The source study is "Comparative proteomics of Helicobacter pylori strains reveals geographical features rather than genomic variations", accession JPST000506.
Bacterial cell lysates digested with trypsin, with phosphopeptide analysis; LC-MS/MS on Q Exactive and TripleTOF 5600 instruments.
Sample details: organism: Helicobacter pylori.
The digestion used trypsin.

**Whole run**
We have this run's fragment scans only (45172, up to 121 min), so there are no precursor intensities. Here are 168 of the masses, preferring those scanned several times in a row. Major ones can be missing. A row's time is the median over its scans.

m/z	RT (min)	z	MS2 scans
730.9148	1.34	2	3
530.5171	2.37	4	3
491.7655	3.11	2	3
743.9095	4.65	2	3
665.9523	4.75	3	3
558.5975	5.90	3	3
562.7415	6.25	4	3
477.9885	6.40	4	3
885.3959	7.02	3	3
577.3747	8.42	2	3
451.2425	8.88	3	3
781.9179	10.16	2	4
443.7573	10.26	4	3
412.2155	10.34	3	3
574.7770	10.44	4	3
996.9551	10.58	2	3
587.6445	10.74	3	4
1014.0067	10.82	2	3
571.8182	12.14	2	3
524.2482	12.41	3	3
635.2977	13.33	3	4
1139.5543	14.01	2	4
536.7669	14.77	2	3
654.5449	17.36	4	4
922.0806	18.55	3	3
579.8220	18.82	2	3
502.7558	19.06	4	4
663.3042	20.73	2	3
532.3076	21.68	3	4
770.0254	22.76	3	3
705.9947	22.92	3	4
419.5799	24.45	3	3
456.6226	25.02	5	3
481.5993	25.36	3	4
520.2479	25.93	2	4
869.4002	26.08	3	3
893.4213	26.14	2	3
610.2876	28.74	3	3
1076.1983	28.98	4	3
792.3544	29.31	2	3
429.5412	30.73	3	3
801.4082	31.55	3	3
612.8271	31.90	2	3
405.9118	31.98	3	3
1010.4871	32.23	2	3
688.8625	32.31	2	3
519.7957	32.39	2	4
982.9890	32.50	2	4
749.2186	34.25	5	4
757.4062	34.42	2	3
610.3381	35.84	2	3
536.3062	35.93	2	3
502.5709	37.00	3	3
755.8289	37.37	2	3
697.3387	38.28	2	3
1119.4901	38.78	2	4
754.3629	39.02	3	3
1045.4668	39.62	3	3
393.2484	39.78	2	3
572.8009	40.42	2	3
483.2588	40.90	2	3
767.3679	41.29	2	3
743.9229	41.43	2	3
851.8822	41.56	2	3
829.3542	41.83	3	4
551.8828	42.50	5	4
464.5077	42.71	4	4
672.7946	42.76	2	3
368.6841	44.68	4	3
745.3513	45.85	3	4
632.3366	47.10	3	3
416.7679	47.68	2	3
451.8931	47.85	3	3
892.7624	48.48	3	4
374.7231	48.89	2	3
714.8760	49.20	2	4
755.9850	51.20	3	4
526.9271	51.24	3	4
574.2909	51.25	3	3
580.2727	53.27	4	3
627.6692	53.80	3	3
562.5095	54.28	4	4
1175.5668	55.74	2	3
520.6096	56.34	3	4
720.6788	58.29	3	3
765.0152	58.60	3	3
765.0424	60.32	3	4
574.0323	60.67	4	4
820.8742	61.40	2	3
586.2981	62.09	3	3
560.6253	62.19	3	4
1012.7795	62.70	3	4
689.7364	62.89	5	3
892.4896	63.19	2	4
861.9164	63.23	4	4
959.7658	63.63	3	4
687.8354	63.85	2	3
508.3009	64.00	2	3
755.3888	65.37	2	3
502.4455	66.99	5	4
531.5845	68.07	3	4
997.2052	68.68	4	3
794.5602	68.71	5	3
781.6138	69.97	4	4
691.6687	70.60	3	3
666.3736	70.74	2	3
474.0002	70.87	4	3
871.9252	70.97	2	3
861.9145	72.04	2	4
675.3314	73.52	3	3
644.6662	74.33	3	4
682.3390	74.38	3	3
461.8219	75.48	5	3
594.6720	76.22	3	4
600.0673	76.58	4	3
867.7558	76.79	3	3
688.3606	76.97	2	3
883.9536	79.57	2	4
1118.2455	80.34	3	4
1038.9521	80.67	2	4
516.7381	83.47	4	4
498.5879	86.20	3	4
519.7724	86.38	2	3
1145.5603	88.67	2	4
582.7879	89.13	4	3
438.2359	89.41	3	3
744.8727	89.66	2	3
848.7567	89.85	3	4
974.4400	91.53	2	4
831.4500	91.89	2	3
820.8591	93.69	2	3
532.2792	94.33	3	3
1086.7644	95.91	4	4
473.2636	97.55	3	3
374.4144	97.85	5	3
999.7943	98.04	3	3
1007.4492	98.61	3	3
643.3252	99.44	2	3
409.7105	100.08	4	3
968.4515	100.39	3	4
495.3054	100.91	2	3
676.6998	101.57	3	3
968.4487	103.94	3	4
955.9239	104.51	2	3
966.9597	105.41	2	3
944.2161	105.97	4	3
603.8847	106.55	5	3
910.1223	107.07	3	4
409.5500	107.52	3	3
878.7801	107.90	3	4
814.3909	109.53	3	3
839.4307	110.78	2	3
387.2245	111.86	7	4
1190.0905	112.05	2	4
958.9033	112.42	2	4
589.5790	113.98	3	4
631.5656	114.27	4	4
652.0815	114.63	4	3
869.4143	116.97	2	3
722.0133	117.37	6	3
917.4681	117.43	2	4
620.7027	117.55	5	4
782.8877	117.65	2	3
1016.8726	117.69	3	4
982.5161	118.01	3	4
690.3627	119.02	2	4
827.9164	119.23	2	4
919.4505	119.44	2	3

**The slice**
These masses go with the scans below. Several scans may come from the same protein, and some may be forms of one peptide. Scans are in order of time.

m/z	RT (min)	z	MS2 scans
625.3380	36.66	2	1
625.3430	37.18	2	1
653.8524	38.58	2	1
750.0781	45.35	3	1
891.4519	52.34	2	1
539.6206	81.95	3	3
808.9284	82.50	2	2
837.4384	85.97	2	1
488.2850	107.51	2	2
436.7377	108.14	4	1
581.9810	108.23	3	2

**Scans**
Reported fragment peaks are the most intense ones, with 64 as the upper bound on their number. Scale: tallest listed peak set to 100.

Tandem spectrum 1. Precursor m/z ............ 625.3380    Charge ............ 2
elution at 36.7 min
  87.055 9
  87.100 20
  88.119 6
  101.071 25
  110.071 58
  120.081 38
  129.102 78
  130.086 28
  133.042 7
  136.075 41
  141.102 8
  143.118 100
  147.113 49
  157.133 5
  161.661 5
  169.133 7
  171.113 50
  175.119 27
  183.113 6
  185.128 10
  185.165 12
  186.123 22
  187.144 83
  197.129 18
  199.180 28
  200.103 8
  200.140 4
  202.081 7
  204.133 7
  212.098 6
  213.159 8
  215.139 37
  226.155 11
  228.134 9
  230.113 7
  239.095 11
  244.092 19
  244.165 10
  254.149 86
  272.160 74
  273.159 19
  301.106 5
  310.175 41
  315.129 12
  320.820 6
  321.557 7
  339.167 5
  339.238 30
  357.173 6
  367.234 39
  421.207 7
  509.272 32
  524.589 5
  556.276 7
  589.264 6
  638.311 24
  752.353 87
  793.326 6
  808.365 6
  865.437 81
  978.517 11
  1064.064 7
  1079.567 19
ID: GLTLINEAQYK
Confidence in the match: fairly high
Fragment annotation:
  87.055 9 [imm. N]
  87.100 20 [?]
  88.119 6 [?]
  101.071 25 [imm. Q]
  110.071 58 [?]
  120.081 38 [?]
  129.102 78 [y1-H2O]
  130.086 28 [y1-NH3]
  133.042 7 [?]
  136.075 41 [imm. Y]
  141.102 8 [?]
  143.118 100 [a2]
  147.113 49 [y1]
  157.133 5 [?]
  161.661 5 [?]
  169.133 7 [?]
  171.113 50 [b2]
  175.119 27 [?]
  183.113 6 [?]
  185.128 10 [?]
  185.165 12 [?]
  186.123 22 [?]
  187.144 83 [internal LT-CO]
  197.129 18 [internal LT-H2O]
  199.180 28 [?]
  200.103 8 [internal AQ]
  200.140 4 [internal IN-CO]
  202.081 7 [?]
  204.133 7 [?]
  212.098 6 [?]
  213.159 8 [?]
  215.139 37 [internal LT]
  226.155 11 [?]
  228.134 9 [internal IN]
  230.113 7 [?]
  239.095 11 [?]
  244.092 19 [internal NE]
  244.165 10 [a3]
  254.149 86 [b3-H2O]
  272.160 74 [b3]
  273.159 19 [?]
  301.106 5 [?]
  310.175 41 [y2]
  315.129 12 [internal NEA]
  320.820 6 [?]
  321.557 7 [?]
  339.167 5 [internal INE-H2O]
  339.238 30 [?]
  357.173 6 [internal INE]
  367.234 39 [b4-H2O]
  421.207 7 [y3-NH3]
  509.272 32 [y4]
  524.589 5 [?]
  556.276 7 [?]
  589.264 6 [?]
  638.311 24 [y5]
  752.353 87 [y6]
  793.326 6 [?]
  808.365 6 [?]
  865.437 81 [y7]
  978.517 11 [y8]
  1064.064 7 [?]
  1079.567 19 [y9]

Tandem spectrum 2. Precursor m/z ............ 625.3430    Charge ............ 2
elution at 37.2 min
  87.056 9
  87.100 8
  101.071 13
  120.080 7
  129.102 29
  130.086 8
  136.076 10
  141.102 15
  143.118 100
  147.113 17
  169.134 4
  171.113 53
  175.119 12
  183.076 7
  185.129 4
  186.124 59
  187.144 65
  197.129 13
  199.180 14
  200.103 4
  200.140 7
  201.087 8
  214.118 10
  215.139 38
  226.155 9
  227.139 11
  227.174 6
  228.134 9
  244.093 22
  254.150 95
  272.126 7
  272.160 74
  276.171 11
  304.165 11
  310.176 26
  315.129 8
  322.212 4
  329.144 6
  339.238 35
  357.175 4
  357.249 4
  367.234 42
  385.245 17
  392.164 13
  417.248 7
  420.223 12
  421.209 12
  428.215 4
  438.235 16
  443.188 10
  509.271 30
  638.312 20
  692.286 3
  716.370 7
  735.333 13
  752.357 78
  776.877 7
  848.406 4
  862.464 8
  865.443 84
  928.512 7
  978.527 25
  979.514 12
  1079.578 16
Same precursor as scan 1. Shared peaks include that scan's y1, y2, y4, y5, y6, y7, y8 and y9.
ID: GLTLINEAQYK
Confidence in the match: high
Fragment annotation:
  87.056 9 [imm. N]
  87.100 8 [?]
  101.071 13 [imm. Q]
  120.080 7 [?]
  129.102 29 [y1-H2O]
  130.086 8 [y1-NH3]
  136.076 10 [imm. Y]
  141.102 15 [?]
  143.118 100 [a2]
  147.113 17 [y1]
  169.134 4 [?]
  171.113 53 [b2]
  175.119 12 [?]
  183.076 7 [internal EA-H2O]
  185.129 4 [?]
  186.124 59 [?]
  187.144 65 [internal LT-CO]
  197.129 13 [internal LT-H2O]
  199.180 14 [internal LI-CO]
  200.103 4 [internal AQ]
  200.140 7 [internal IN-CO]
  201.087 8 [internal EA]
  214.118 10 [?]
  215.139 38 [internal LT]
  226.155 9 [?]
  227.139 11 [?]
  227.174 6 [internal LI]
  228.134 9 [internal IN]
  244.093 22 [internal NE]
  254.150 95 [b3-H2O]
  272.126 7 [?]
  272.160 74 [b3]
  276.171 11 [?]
  304.165 11 [?]
  310.176 26 [y2]
  315.129 8 [internal NEA]
  322.212 4 [?]
  329.144 6 [internal EAQ]
  339.238 35 [?]
  357.175 4 [internal INE]
  357.249 4 [a4]
  367.234 42 [b4-H2O]
  385.245 17 [b4]
  392.164 13 [?]
  417.248 7 [?]
  420.223 12 [y3-H2O]
  421.209 12 [y3-NH3]
  428.215 4 [internal INEA]
  438.235 16 [y3]
  443.188 10 [internal NEAQ]
  509.271 30 [y4]
  638.312 20 [y5]
  692.286 3 [?]
  716.370 7 [?]
  735.333 13 [y6-NH3]
  752.357 78 [y6]
  776.877 7 [?]
  848.406 4 [?]
  862.464 8 [?]
  865.443 84 [y7]
  928.512 7 [?]
  978.527 25 [y8]
  979.514 12 [?]
  1079.578 16 [y9]

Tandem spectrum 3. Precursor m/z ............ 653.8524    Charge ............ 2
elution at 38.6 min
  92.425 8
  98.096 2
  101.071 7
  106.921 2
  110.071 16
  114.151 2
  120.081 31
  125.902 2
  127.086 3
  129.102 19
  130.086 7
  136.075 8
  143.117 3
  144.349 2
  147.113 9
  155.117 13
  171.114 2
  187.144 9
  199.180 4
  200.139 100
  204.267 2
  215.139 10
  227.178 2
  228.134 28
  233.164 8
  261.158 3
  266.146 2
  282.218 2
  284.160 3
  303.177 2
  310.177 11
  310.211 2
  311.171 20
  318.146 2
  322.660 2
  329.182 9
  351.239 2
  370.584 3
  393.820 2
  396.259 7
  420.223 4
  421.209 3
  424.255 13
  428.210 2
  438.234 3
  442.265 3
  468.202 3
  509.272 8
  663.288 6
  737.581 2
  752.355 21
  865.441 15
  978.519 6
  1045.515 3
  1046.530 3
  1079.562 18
Compared with scan 2, the neutral mass is about 57.02 Da heavier. The peaks in common include scan 2's y1, y2, y3, y4, y6, y7, y8 and y9. Moved by the same mass: that scan's b2 to 228.134, b3 to 329.182, b4 to 442.265.
ID: (+57.02)-GLTLINEAQYK
Confidence in the match: medium
Fragment annotation:
  92.425 8 [?]
  98.096 2 [?]
  101.071 7 [imm. Q]
  106.921 2 [?]
  110.071 16 [?]
  114.151 2 [?]
  120.081 31 [?]
  125.902 2 [?]
  127.086 3 [?]
  129.102 19 [y1-H2O]
  130.086 7 [y1-NH3]
  136.075 8 [imm. Y]
  143.117 3 [?]
  144.349 2 [?]
  147.113 9 [y1]
  155.117 13 [?]
  171.114 2 [?]
  187.144 9 [internal LT-CO]
  199.180 4 [?]
  200.139 100 [a2]
  204.267 2 [?]
  215.139 10 [internal LT]
  227.178 2 [?]
  228.134 28 [b2]
  233.164 8 [?]
  261.158 3 [?]
  266.146 2 [?]
  282.218 2 [?]
  284.160 3 [?]
  303.177 2 [?]
  310.177 11 [y2]
  310.211 2 [?]
  311.171 20 [b3-H2O]
  318.146 2 [?]
  322.660 2 [?]
  329.182 9 [b3]
  351.239 2 [?]
  370.584 3 [?]
  393.820 2 [?]
  396.259 7 [?]
  420.223 4 [y3-H2O]
  421.209 3 [y3-NH3]
  424.255 13 [b4-H2O]
  428.210 2 [internal INEA]
  438.234 3 [y3]
  442.265 3 [b4]
  468.202 3 [?]
  509.272 8 [y4]
  663.288 6 [?]
  737.581 2 [?]
  752.355 21 [y6]
  865.441 15 [y7]
  978.519 6 [y8]
  1045.515 3 [?]
  1046.530 3 [?]
  1079.562 18 [y9]

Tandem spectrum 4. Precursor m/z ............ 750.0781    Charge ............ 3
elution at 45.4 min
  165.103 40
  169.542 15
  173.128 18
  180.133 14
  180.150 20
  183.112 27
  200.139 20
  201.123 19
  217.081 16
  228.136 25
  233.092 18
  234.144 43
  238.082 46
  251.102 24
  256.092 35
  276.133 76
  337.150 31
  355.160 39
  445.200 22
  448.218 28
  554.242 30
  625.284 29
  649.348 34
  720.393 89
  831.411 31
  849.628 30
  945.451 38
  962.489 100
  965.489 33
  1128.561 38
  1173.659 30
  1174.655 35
ID: KPLKVELDYSINQANTSLSK
Confidence in the match: fairly high
Fragment annotation:
  165.103 40 [?]
  169.542 15 [?]
  173.128 18 [?]
  180.133 14 [?]
  180.150 20 [?]
  183.112 27 [?]
  200.139 20 [?]
  201.123 19 [?]
  217.081 16 [?]
  228.136 25 [?]
  233.092 18 [?]
  234.144 43 [y2]
  238.082 46 [?]
  251.102 24 [?]
  256.092 35 [?]
  276.133 76 [?]
  337.150 31 [?]
  355.160 39 [?]
  445.200 22 [?]
  448.218 28 [?]
  554.242 30 [?]
  625.284 29 [?]
  649.348 34 [y6]
  720.393 89 [y7]
  831.411 31 [y8-NH3]
  849.628 30 [?]
  945.451 38 [y9-NH3]
  962.489 100 [y9]
  965.489 33 [?]
  1128.561 38 [?]
  1173.659 30 [b10]
  1174.655 35 [b10+i]

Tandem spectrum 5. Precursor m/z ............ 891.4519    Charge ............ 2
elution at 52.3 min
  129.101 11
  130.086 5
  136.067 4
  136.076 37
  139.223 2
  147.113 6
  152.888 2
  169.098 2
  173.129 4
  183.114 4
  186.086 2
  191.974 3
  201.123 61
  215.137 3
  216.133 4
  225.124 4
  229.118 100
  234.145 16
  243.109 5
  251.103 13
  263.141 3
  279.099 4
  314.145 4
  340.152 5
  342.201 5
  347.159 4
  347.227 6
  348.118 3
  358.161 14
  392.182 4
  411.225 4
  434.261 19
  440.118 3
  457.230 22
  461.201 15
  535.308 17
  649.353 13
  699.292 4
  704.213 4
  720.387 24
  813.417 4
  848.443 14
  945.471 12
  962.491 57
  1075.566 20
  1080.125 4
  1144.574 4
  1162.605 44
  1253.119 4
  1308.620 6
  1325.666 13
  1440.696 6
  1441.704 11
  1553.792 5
ID: VELDYSINQANTSLSK
Confidence in the match: low
Alternative assignments: VEIDYSINQANTSLSK [low]
Mass alone cannot separate the I and L versions.
Fragment annotation, assuming the first:
  129.101 11 [y1-H2O]
  130.086 5 [y1-NH3]
  136.067 4 [?]
  136.076 37 [imm. Y]
  139.223 2 [?]
  147.113 6 [y1]
  152.888 2 [?]
  169.098 2 [?]
  173.129 4 [?]
  183.114 4 [?]
  186.086 2 [internal AN]
  191.974 3 [?]
  201.123 61 [a2]
  215.137 3 [?]
  216.133 4 [y2-H2O]
  225.124 4 [?]
  229.118 100 [b2]
  234.145 16 [y2]
  243.109 5 [internal NQ]
  251.103 13 [internal YS]
  263.141 3 [?]
  279.099 4 [internal DY]
  314.145 4 [internal NQA]
  340.152 5 [internal ELD-H2O]
  342.201 5 [b3]
  347.159 4 [?]
  347.227 6 [y3]
  348.118 3 [?]
  358.161 14 [internal ELD]
  392.182 4 [internal LDY]
  411.225 4 [?]
  434.261 19 [y4]
  440.118 3 [?]
  457.230 22 [b4]
  461.201 15 [?]
  535.308 17 [y5]
  649.353 13 [y6]
  699.292 4 [?]
  704.213 4 [?]
  720.387 24 [y7]
  813.417 4 [?]
  848.443 14 [y8]
  945.471 12 [y9-NH3]
  962.491 57 [y9]
  1075.566 20 [y10]
  1080.125 4 [?]
  1144.574 4 [?]
  1162.605 44 [y11]
  1253.119 4 [?]
  1308.620 6 [?]
  1325.666 13 [y12]
  1440.696 6 [y13]
  1441.704 11 [y13+i]
  1553.792 5 [y14]

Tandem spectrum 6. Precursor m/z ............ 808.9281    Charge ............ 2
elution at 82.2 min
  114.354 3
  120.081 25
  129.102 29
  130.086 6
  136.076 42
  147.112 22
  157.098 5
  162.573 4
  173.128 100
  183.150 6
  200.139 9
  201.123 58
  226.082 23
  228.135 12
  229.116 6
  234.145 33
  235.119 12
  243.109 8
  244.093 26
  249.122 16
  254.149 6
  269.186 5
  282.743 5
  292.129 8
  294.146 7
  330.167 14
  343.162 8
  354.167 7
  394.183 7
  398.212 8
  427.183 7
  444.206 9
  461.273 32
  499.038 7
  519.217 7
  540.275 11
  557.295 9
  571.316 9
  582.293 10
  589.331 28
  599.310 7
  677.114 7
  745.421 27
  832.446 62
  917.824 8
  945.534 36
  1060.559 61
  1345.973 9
ID: SLENLDLSGVQNISK
Confidence in the match: high
Fragment annotation:
  114.354 3 [?]
  120.081 25 [?]
  129.102 29 [y1-H2O]
  130.086 6 [y1-NH3]
  136.076 42 [?]
  147.112 22 [y1]
  157.098 5 [internal GV]
  162.573 4 [?]
  173.128 100 [a2]
  183.150 6 [?]
  200.139 9 [internal NL-CO]
  201.123 58 [b2]
  226.082 23 [internal EN-H2O]
  228.135 12 [internal NL]
  229.116 6 [internal LD]
  234.145 33 [y2]
  235.119 12 [?]
  243.109 8 [internal QN]
  244.093 26 [internal EN]
  249.122 16 [?]
  254.149 6 [?]
  269.186 5 [?]
  282.743 5 [?]
  292.129 8 [?]
  294.146 7 [?]
  330.167 14 [b3]
  343.162 8 [internal NLD]
  354.167 7 [?]
  394.183 7 [?]
  398.212 8 [?]
  427.183 7 [b4-NH3]
  444.206 9 [b4]
  461.273 32 [y4]
  499.038 7 [?]
  519.217 7 [?]
  540.275 11 [b5-NH3]
  557.295 9 [b5]
  571.316 9 [y5-H2O]
  582.293 10 [?]
  589.331 28 [y5]
  599.310 7 [?]
  677.114 7 [?]
  745.421 27 [y7]
  832.446 62 [y8]
  917.824 8 [?]
  945.534 36 [y9]
  1060.559 61 [y10]
  1345.973 9 [?]

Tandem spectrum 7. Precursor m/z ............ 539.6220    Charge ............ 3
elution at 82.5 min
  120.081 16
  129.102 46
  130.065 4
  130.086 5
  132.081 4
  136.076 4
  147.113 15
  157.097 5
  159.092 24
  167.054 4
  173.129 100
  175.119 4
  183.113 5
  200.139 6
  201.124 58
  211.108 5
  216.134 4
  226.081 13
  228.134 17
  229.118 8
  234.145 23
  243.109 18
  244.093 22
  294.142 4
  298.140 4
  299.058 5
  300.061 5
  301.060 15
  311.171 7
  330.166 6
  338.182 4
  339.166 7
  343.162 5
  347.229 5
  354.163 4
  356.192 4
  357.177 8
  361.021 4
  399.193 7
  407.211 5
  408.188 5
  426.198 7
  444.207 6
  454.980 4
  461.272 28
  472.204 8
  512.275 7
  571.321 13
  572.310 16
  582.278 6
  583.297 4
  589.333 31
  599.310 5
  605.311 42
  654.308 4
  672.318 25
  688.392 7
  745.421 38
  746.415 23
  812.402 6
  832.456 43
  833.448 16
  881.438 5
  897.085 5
The same neutral mass as scan 6, at another charge and at about the same time. Shared peaks include that scan's b3, b4, y1, y2, y4, y5, y7 and y8.
ID: SLENLDLSGVQNISK
Confidence in the match: high
Fragment annotation:
  120.081 16 [?]
  129.102 46 [y1-H2O]
  130.065 4 [?]
  130.086 5 [y1-NH3]
  132.081 4 [?]
  136.076 4 [?]
  147.113 15 [y1]
  157.097 5 [internal GV]
  159.092 24 [?]
  167.054 4 [?]
  173.129 100 [a2]
  175.119 4 [?]
  183.113 5 [b2-H2O]
  200.139 6 [internal NL-CO]
  201.124 58 [b2]
  211.108 5 [?]
  216.134 4 [y2-H2O]
  226.081 13 [internal EN-H2O]
  228.134 17 [internal NL]
  229.118 8 [internal LD]
  234.145 23 [y2]
  243.109 18 [internal QN]
  244.093 22 [internal EN]
  294.142 4 [?]
  298.140 4 [?]
  299.058 5 [?]
  300.061 5 [?]
  301.060 15 [?]
  311.171 7 [?]
  330.166 6 [b3]
  338.182 4 [?]
  339.166 7 [internal LEN-H2O]
  343.162 5 [internal NLD]
  347.229 5 [y3]
  354.163 4 [?]
  356.192 4 [internal QNI]
  357.177 8 [internal LEN]
  361.021 4 [?]
  399.193 7 [?]
  407.211 5 [?]
  408.188 5 [?]
  426.198 7 [b4-H2O]
  444.207 6 [b4]
  454.980 4 [?]
  461.272 28 [y4]
  472.204 8 [internal ENLD]
  512.275 7 [?]
  571.321 13 [y5-H2O]
  572.310 16 [y5-NH3]
  582.278 6 [?]
  583.297 4 [?]
  589.333 31 [y5]
  599.310 5 [?]
  605.311 42 [?]
  654.308 4 [b6-H2O]
  672.318 25 [b6]
  688.392 7 [?]
  745.421 38 [y7]
  746.415 23 [?]
  812.402 6 [?]
  832.456 43 [y8]
  833.448 16 [?]
  881.438 5 [?]
  897.085 5 [?]

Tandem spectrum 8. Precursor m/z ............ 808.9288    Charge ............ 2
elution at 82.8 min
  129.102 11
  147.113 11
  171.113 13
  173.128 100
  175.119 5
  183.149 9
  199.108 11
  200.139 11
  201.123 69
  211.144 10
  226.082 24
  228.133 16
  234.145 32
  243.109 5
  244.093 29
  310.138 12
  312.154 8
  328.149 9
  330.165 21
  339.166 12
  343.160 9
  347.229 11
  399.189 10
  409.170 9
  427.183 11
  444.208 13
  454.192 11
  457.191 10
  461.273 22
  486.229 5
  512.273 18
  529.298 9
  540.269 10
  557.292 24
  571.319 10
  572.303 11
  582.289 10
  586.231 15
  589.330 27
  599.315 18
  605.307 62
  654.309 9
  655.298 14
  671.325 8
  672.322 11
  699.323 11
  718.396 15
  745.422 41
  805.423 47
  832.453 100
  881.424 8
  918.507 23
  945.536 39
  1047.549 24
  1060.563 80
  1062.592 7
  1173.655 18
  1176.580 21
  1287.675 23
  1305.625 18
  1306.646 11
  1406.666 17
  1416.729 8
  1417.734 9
The same neutral mass as scan 7, at another charge and at about the same time. The peaks in common include that scan's b6, y1, y2, y3, y4, y5, y7 and y8.
ID: SLENLDLSGVQNISK
Confidence in the match: high
Fragment annotation:
  129.102 11 [y1-H2O]
  147.113 11 [y1]
  171.113 13 [?]
  173.128 100 [a2]
  175.119 5 [?]
  183.149 9 [?]
  199.108 11 [?]
  200.139 11 [internal NL-CO]
  201.123 69 [b2]
  211.144 10 [?]
  226.082 24 [internal EN-H2O]
  228.133 16 [internal NL]
  234.145 32 [y2]
  243.109 5 [internal QN]
  244.093 29 [internal EN]
  310.138 12 [?]
  312.154 8 [b3-H2O]
  328.149 9 [?]
  330.165 21 [b3]
  339.166 12 [?]
  343.160 9 [internal NLD]
  347.229 11 [y3]
  399.189 10 [?]
  409.170 9 [?]
  427.183 11 [b4-NH3]
  444.208 13 [b4]
  454.192 11 [?]
  457.191 10 [?]
  461.273 22 [y4]
  486.229 5 [?]
  512.273 18 [?]
  529.298 9 [a5]
  540.269 10 [b5-NH3]
  557.292 24 [b5]
  571.319 10 [y5-H2O]
  572.303 11 [y5-NH3]
  582.289 10 [?]
  586.231 15 [?]
  589.330 27 [y5]
  599.315 18 [?]
  605.307 62 [?]
  654.309 9 [b6-H2O]
  655.298 14 [b6-NH3]
  671.325 8 [?]
  672.322 11 [b6]
  699.323 11 [?]
  718.396 15 [?]
  745.422 41 [y7]
  805.423 47 [?]
  832.453 100 [y8]
  881.424 8 [?]
  918.507 23 [?]
  945.536 39 [y9]
  1047.549 24 [?]
  1060.563 80 [y10]
  1062.592 7 [?]
  1173.655 18 [y11]
  1176.580 21 [?]
  1287.675 23 [?]
  1305.625 18 [?]
  1306.646 11 [?]
  1406.666 17 [?]
  1416.729 8 [y13]
  1417.734 9 [y13+i]
Likely interfering peptide: IPTEEELSIPTTMR (2+), giving 175.119 = y1, 211.144 = b2, 605.307 = y5, 699.323 = b6, 718.396 = y6, 805.423 = y7, 918.507 = y8, 1047.549 = y9

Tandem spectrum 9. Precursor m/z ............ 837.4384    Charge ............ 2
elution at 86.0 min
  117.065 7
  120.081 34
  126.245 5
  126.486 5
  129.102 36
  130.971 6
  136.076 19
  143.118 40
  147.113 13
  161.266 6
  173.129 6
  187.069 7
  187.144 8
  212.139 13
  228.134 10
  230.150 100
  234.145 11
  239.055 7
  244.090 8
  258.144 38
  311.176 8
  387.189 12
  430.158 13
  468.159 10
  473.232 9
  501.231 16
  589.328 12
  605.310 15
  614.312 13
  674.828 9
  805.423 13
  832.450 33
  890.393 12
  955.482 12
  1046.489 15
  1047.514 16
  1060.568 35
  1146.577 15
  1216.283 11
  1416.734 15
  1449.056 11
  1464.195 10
Relative to scan 7, this peptide measures about 57.02 Da heavier. The peaks in common include that scan's y1, y2, y5 and y8. Moved by the same mass: scan 7's b2 to 258.144, b3 to 387.189, b4 to 501.231.
ID: (+57.02)-SLENLDLSGVQNISK
Confidence in the match: medium
Fragment annotation:
  117.065 7 [a1]
  120.081 34 [?]
  126.245 5 [?]
  126.486 5 [?]
  129.102 36 [y1-H2O]
  130.971 6 [?]
  136.076 19 [?]
  143.118 40 [?]
  147.113 13 [y1]
  161.266 6 [?]
  173.129 6 [?]
  187.069 7 [?]
  187.144 8 [?]
  212.139 13 [?]
  228.134 10 [internal NL]
  230.150 100 [a2]
  234.145 11 [y2]
  239.055 7 [?]
  244.090 8 [?]
  258.144 38 [b2]
  311.176 8 [?]
  387.189 12 [b3]
  430.158 13 [?]
  468.159 10 [?]
  473.232 9 [a4]
  501.231 16 [b4]
  589.328 12 [y5]
  605.310 15 [?]
  614.312 13 [b5]
  674.828 9 [?]
  805.423 13 [?]
  832.450 33 [y8]
  890.393 12 [?]
  955.482 12 [?]
  1046.489 15 [?]
  1047.514 16 [?]
  1060.568 35 [y10]
  1146.577 15 [?]
  1216.283 11 [?]
  1416.734 15 [y13]
  1449.056 11 [?]
  1464.195 10 [?]

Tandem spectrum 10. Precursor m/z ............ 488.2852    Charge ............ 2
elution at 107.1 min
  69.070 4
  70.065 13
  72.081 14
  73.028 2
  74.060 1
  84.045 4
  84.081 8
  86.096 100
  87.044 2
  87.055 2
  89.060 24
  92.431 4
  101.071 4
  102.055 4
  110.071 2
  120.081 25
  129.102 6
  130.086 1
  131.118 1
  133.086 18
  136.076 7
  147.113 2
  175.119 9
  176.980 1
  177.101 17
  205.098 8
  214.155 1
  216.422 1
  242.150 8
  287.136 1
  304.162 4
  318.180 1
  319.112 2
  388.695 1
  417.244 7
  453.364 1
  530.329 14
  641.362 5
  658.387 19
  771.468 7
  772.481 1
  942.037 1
ID: GFIQILER
Confidence in the match: high
Fragment annotation:
  69.070 4 [?]
  70.065 13 [?]
  72.081 14 [?]
  73.028 2 [?]
  74.060 1 [?]
  84.045 4 [imm. E-H2O]
  84.081 8 [?]
  86.096 100 [imm. L/I]
  87.044 2 [?]
  87.055 2 [?]
  89.060 24 [?]
  92.431 4 [?]
  101.071 4 [imm. Q]
  102.055 4 [imm. E]
  110.071 2 [?]
  120.081 25 [imm. F]
  129.102 6 [?]
  130.086 1 [?]
  131.118 1 [?]
  133.086 18 [?]
  136.076 7 [?]
  147.113 2 [?]
  175.119 9 [y1]
  176.980 1 [?]
  177.101 17 [a2]
  205.098 8 [b2]
  214.155 1 [internal IQ-CO]
  216.422 1 [?]
  242.150 8 [internal IQ]
  287.136 1 [y2-NH3]
  304.162 4 [y2]
  318.180 1 [b3]
  319.112 2 [?]
  388.695 1 [?]
  417.244 7 [y3]
  453.364 1 [?]
  530.329 14 [y4]
  641.362 5 [y5-NH3]
  658.387 19 [y5]
  771.468 7 [y6]
  772.481 1 [?]
  942.037 1 [?]

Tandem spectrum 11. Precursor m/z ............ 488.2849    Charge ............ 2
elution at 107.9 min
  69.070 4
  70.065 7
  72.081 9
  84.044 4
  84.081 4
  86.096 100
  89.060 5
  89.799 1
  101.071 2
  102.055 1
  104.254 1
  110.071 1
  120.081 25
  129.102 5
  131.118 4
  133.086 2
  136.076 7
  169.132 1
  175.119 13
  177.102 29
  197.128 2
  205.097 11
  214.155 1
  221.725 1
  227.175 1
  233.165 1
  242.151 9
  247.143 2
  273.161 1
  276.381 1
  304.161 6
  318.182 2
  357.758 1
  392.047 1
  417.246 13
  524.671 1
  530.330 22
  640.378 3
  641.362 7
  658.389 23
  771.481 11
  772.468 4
Same precursor as scan 10. The peaks in common include scan 10's b2, b3, y1, y2, y3, y4 and y5.
ID: GFIQILER
Confidence in the match: high
Fragment annotation:
  69.070 4 [?]
  70.065 7 [?]
  72.081 9 [?]
  84.044 4 [imm. E-H2O]
  84.081 4 [?]
  86.096 100 [imm. L/I]
  89.060 5 [?]
  89.799 1 [?]
  101.071 2 [imm. Q]
  102.055 1 [imm. E]
  104.254 1 [?]
  110.071 1 [?]
  120.081 25 [imm. F]
  129.102 5 [?]
  131.118 4 [?]
  133.086 2 [?]
  136.076 7 [?]
  169.132 1 [?]
  175.119 13 [y1]
  177.102 29 [a2]
  197.128 2 [?]
  205.097 11 [b2]
  214.155 1 [internal IQ-CO]
  221.725 1 [?]
  227.175 1 [internal IL]
  233.165 1 [?]
  242.151 9 [internal IQ]
  247.143 2 [?]
  273.161 1 [?]
  276.381 1 [?]
  304.161 6 [y2]
  318.182 2 [b3]
  357.758 1 [?]
  392.047 1 [?]
  417.246 13 [y3]
  524.671 1 [?]
  530.330 22 [y4]
  640.378 3 [y5-H2O]
  641.362 7 [y5-NH3]
  658.389 23 [y5]
  771.481 11 [?]
  772.468 4 [?]

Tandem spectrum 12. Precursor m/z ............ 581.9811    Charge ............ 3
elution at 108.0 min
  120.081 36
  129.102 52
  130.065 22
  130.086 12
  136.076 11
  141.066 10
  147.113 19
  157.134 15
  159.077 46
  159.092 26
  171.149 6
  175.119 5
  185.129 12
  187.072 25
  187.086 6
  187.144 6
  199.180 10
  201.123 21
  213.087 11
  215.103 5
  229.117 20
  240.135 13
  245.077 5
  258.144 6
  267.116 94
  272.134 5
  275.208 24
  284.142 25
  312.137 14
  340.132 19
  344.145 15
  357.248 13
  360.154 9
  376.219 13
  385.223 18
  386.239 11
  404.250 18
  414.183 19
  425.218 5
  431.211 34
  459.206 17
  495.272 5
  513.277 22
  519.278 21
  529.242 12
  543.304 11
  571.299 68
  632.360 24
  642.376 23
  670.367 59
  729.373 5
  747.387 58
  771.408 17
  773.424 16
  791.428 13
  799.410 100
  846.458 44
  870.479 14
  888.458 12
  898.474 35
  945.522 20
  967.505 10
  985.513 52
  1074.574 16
ID: RDIWVEVVDLDEKK
Confidence in the match: high
Fragment annotation:
  120.081 36 [?]
  129.102 52 [y1-H2O]
  130.065 22 [?]
  130.086 12 [y1-NH3]
  136.076 11 [?]
  141.066 10 [?]
  147.113 19 [y1]
  157.134 15 [?]
  159.077 46 [?]
  159.092 26 [imm. W]
  171.149 6 [?]
  175.119 5 [?]
  185.129 12 [?]
  187.072 25 [?]
  187.086 6 [?]
  187.144 6 [?]
  199.180 10 [?]
  201.123 21 [internal DI-CO]
  213.087 11 [?]
  215.103 5 [internal VD]
  229.117 20 [internal DI]
  240.135 13 [internal EK-H2O]
  245.077 5 [internal DE]
  258.144 6 [internal EK]
  267.116 94 [?]
  272.134 5 [b2]
  275.208 24 [y2]
  284.142 25 [?]
  312.137 14 [?]
  340.132 19 [?]
  344.145 15 [internal DLD]
  357.248 13 [?]
  360.154 9 [?]
  376.219 13 [?]
  385.223 18 [b3]
  386.239 11 [y3-H2O]
  404.250 18 [y3]
  414.183 19 [?]
  425.218 5 [?]
  431.211 34 [?]
  459.206 17 [?]
  495.272 5 [?]
  513.277 22 [?]
  519.278 21 [y4]
  529.242 12 [?]
  543.304 11 [a4]
  571.299 68 [b4]
  632.360 24 [y5]
  642.376 23 [a5]
  670.367 59 [b5]
  729.373 5 [y6-H2O]
  747.387 58 [y6]
  771.408 17 [?]
  773.424 16 [?]
  791.428 13 [?]
  799.410 100 [b6]
  846.458 44 [y7]
  870.479 14 [a7]
  888.458 12 [?]
  898.474 35 [b7]
  945.522 20 [y8]
  967.505 10 [?]
  985.513 52 [?]
  1074.574 16 [y9]

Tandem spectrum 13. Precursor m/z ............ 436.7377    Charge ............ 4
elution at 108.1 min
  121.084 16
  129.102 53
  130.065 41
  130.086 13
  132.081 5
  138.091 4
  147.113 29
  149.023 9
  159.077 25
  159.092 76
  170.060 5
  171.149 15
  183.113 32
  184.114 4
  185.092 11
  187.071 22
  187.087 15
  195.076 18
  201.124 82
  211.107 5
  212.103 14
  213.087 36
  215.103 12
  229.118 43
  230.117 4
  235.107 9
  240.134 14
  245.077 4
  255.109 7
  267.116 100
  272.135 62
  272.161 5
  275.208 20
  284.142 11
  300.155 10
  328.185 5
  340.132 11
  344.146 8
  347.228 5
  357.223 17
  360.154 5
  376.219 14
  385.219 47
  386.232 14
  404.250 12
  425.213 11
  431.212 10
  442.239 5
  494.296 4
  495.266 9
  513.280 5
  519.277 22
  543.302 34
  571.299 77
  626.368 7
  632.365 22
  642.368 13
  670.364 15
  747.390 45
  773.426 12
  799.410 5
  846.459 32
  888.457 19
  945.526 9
The same neutral mass as scan 12, at another charge and at about the same time. Recurring here: scan 12's y1, y2, y3, y4, y5, y6, y7 and y8.
ID: RDIWVEVVDLDEKK
Confidence in the match: high
Fragment annotation:
  121.084 16 [?]
  129.102 53 [y1-H2O]
  130.065 41 [?]
  130.086 13 [y1-NH3]
  132.081 5 [?]
  138.091 4 [?]
  147.113 29 [y1]
  149.023 9 [?]
  159.077 25 [?]
  159.092 76 [imm. W]
  170.060 5 [?]
  171.149 15 [?]
  183.113 32 [?]
  184.114 4 [?]
  185.092 11 [?]
  187.071 22 [?]
  187.087 15 [?]
  195.076 18 [?]
  201.124 82 [?]
  211.107 5 [?]
  212.103 14 [?]
  213.087 36 [?]
  215.103 12 [?]
  229.118 43 [?]
  230.117 4 [?]
  235.107 9 [?]
  240.134 14 [?]
  245.077 4 [?]
  255.109 7 [b2-NH3]
  267.116 100 [?]
  272.135 62 [b2]
  272.161 5 [?]
  275.208 20 [y2]
  284.142 11 [?]
  300.155 10 [?]
  328.185 5 [internal VEV]
  340.132 11 [?]
  344.146 8 [internal DLD]
  347.228 5 [?]
  357.223 17 [a3]
  360.154 5 [?]
  376.219 14 [?]
  385.219 47 [b3]
  386.232 14 [?]
  404.250 12 [y3]
  425.213 11 [?]
  431.212 10 [?]
  442.239 5 [?]
  494.296 4 [?]
  495.266 9 [?]
  513.280 5 [?]
  519.277 22 [y4]
  543.302 34 [a4]
  571.299 77 [b4]
  626.368 7 [?]
  632.365 22 [y5]
  642.368 13 [a5]
  670.364 15 [b5]
  747.390 45 [y6]
  773.426 12 [?]
  799.410 5 [b6]
  846.459 32 [y7]
  888.457 19 [?]
  945.526 9 [y8]

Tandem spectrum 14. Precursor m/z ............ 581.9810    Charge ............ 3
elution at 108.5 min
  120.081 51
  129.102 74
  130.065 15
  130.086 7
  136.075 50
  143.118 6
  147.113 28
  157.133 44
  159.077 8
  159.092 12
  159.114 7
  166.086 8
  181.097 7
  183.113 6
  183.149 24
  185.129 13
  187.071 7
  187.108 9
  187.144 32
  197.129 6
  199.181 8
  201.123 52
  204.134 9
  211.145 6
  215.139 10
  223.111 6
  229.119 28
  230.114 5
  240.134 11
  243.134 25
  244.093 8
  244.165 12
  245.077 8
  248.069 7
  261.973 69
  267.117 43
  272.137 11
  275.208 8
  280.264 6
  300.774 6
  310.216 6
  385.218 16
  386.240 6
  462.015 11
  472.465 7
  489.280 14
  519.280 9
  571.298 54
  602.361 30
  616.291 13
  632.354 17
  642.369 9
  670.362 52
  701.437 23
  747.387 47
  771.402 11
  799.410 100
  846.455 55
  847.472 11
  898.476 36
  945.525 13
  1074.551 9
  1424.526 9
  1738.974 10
The same precursor as scan 12. The peaks in common include that scan's b6, b7, y1, y2, y4, y6, y7 and y8.
ID: RDIWVEVVDLDEKK
Confidence in the match: high
Fragment annotation:
  120.081 51 [?]
  129.102 74 [y1-H2O]
  130.065 15 [?]
  130.086 7 [y1-NH3]
  136.075 50 [?]
  143.118 6 [?]
  147.113 28 [y1]
  157.133 44 [?]
  159.077 8 [?]
  159.092 12 [imm. W]
  159.114 7 [?]
  166.086 8 [?]
  181.097 7 [?]
  183.113 6 [?]
  183.149 24 [?]
  185.129 13 [?]
  187.071 7 [?]
  187.108 9 [?]
  187.144 32 [?]
  197.129 6 [?]
  199.181 8 [?]
  201.123 52 [?]
  204.134 9 [?]
  211.145 6 [?]
  215.139 10 [?]
  223.111 6 [?]
  229.119 28 [?]
  230.114 5 [?]
  240.134 11 [?]
  243.134 25 [?]
  244.093 8 [?]
  244.165 12 [?]
  245.077 8 [?]
  248.069 7 [?]
  261.973 69 [?]
  267.117 43 [?]
  272.137 11 [b2]
  275.208 8 [y2]
  280.264 6 [?]
  300.774 6 [?]
  310.216 6 [?]
  385.218 16 [b3]
  386.240 6 [y3-H2O]
  462.015 11 [?]
  472.465 7 [?]
  489.280 14 [?]
  519.280 9 [y4]
  571.298 54 [b4]
  602.361 30 [?]
  616.291 13 [?]
  632.354 17 [?]
  642.369 9 [a5]
  670.362 52 [b5]
  701.437 23 [?]
  747.387 47 [y6]
  771.402 11 [?]
  799.410 100 [b6]
  846.455 55 [y7]
  847.472 11 [?]
  898.476 36 [b7]
  945.525 13 [y8]
  1074.551 9 [?]
  1424.526 9 [?]
  1738.974 10 [?]

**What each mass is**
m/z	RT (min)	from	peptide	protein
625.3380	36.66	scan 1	GLTLINEAQYK	Sialidase (A0A7K1P0K0)
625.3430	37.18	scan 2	GLTLINEAQYK	Sialidase (A0A7K1P0K0)
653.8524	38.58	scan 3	(+57.02)-GLTLINEAQYK (uncertain)	Sialidase (A0A7K1P0K0), if the peptide is right
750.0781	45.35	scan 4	KPLKVELDYSINQANTSLSK	Sialidase (A0A7K1P0K0)
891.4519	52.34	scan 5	VELDYSINQANTSLSK (I or L uncertain)	Sialidase (A0A7K1P0K0)
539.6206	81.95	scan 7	SLENLDLSGVQNISK	Sialidase (A0A7K1P0K0)
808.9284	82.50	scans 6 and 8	SLENLDLSGVQNISK	Sialidase (A0A7K1P0K0)
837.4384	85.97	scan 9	(+57.02)-SLENLDLSGVQNISK (uncertain)	Sialidase (A0A7K1P0K0), if the peptide is right
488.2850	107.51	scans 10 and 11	GFIQILER	Sialidase (A0A7K1P0K0)
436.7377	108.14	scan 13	RDIWVEVVDLDEKK	a variant or close relative of Sialidase (A0A7K1P0K0)
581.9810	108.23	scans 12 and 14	RDIWVEVVDLDEKK	a variant or close relative of Sialidase (A0A7K1P0K0)

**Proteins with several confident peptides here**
- Scans 1, 2, 4, 5, 6, 7, 8, 10, 11, 12, 13 and 14: 6 peptides of Sialidase (F7218_04965, A0A7K1P0K0) or of its close relatives. Scans 3 and 9 may belong here too.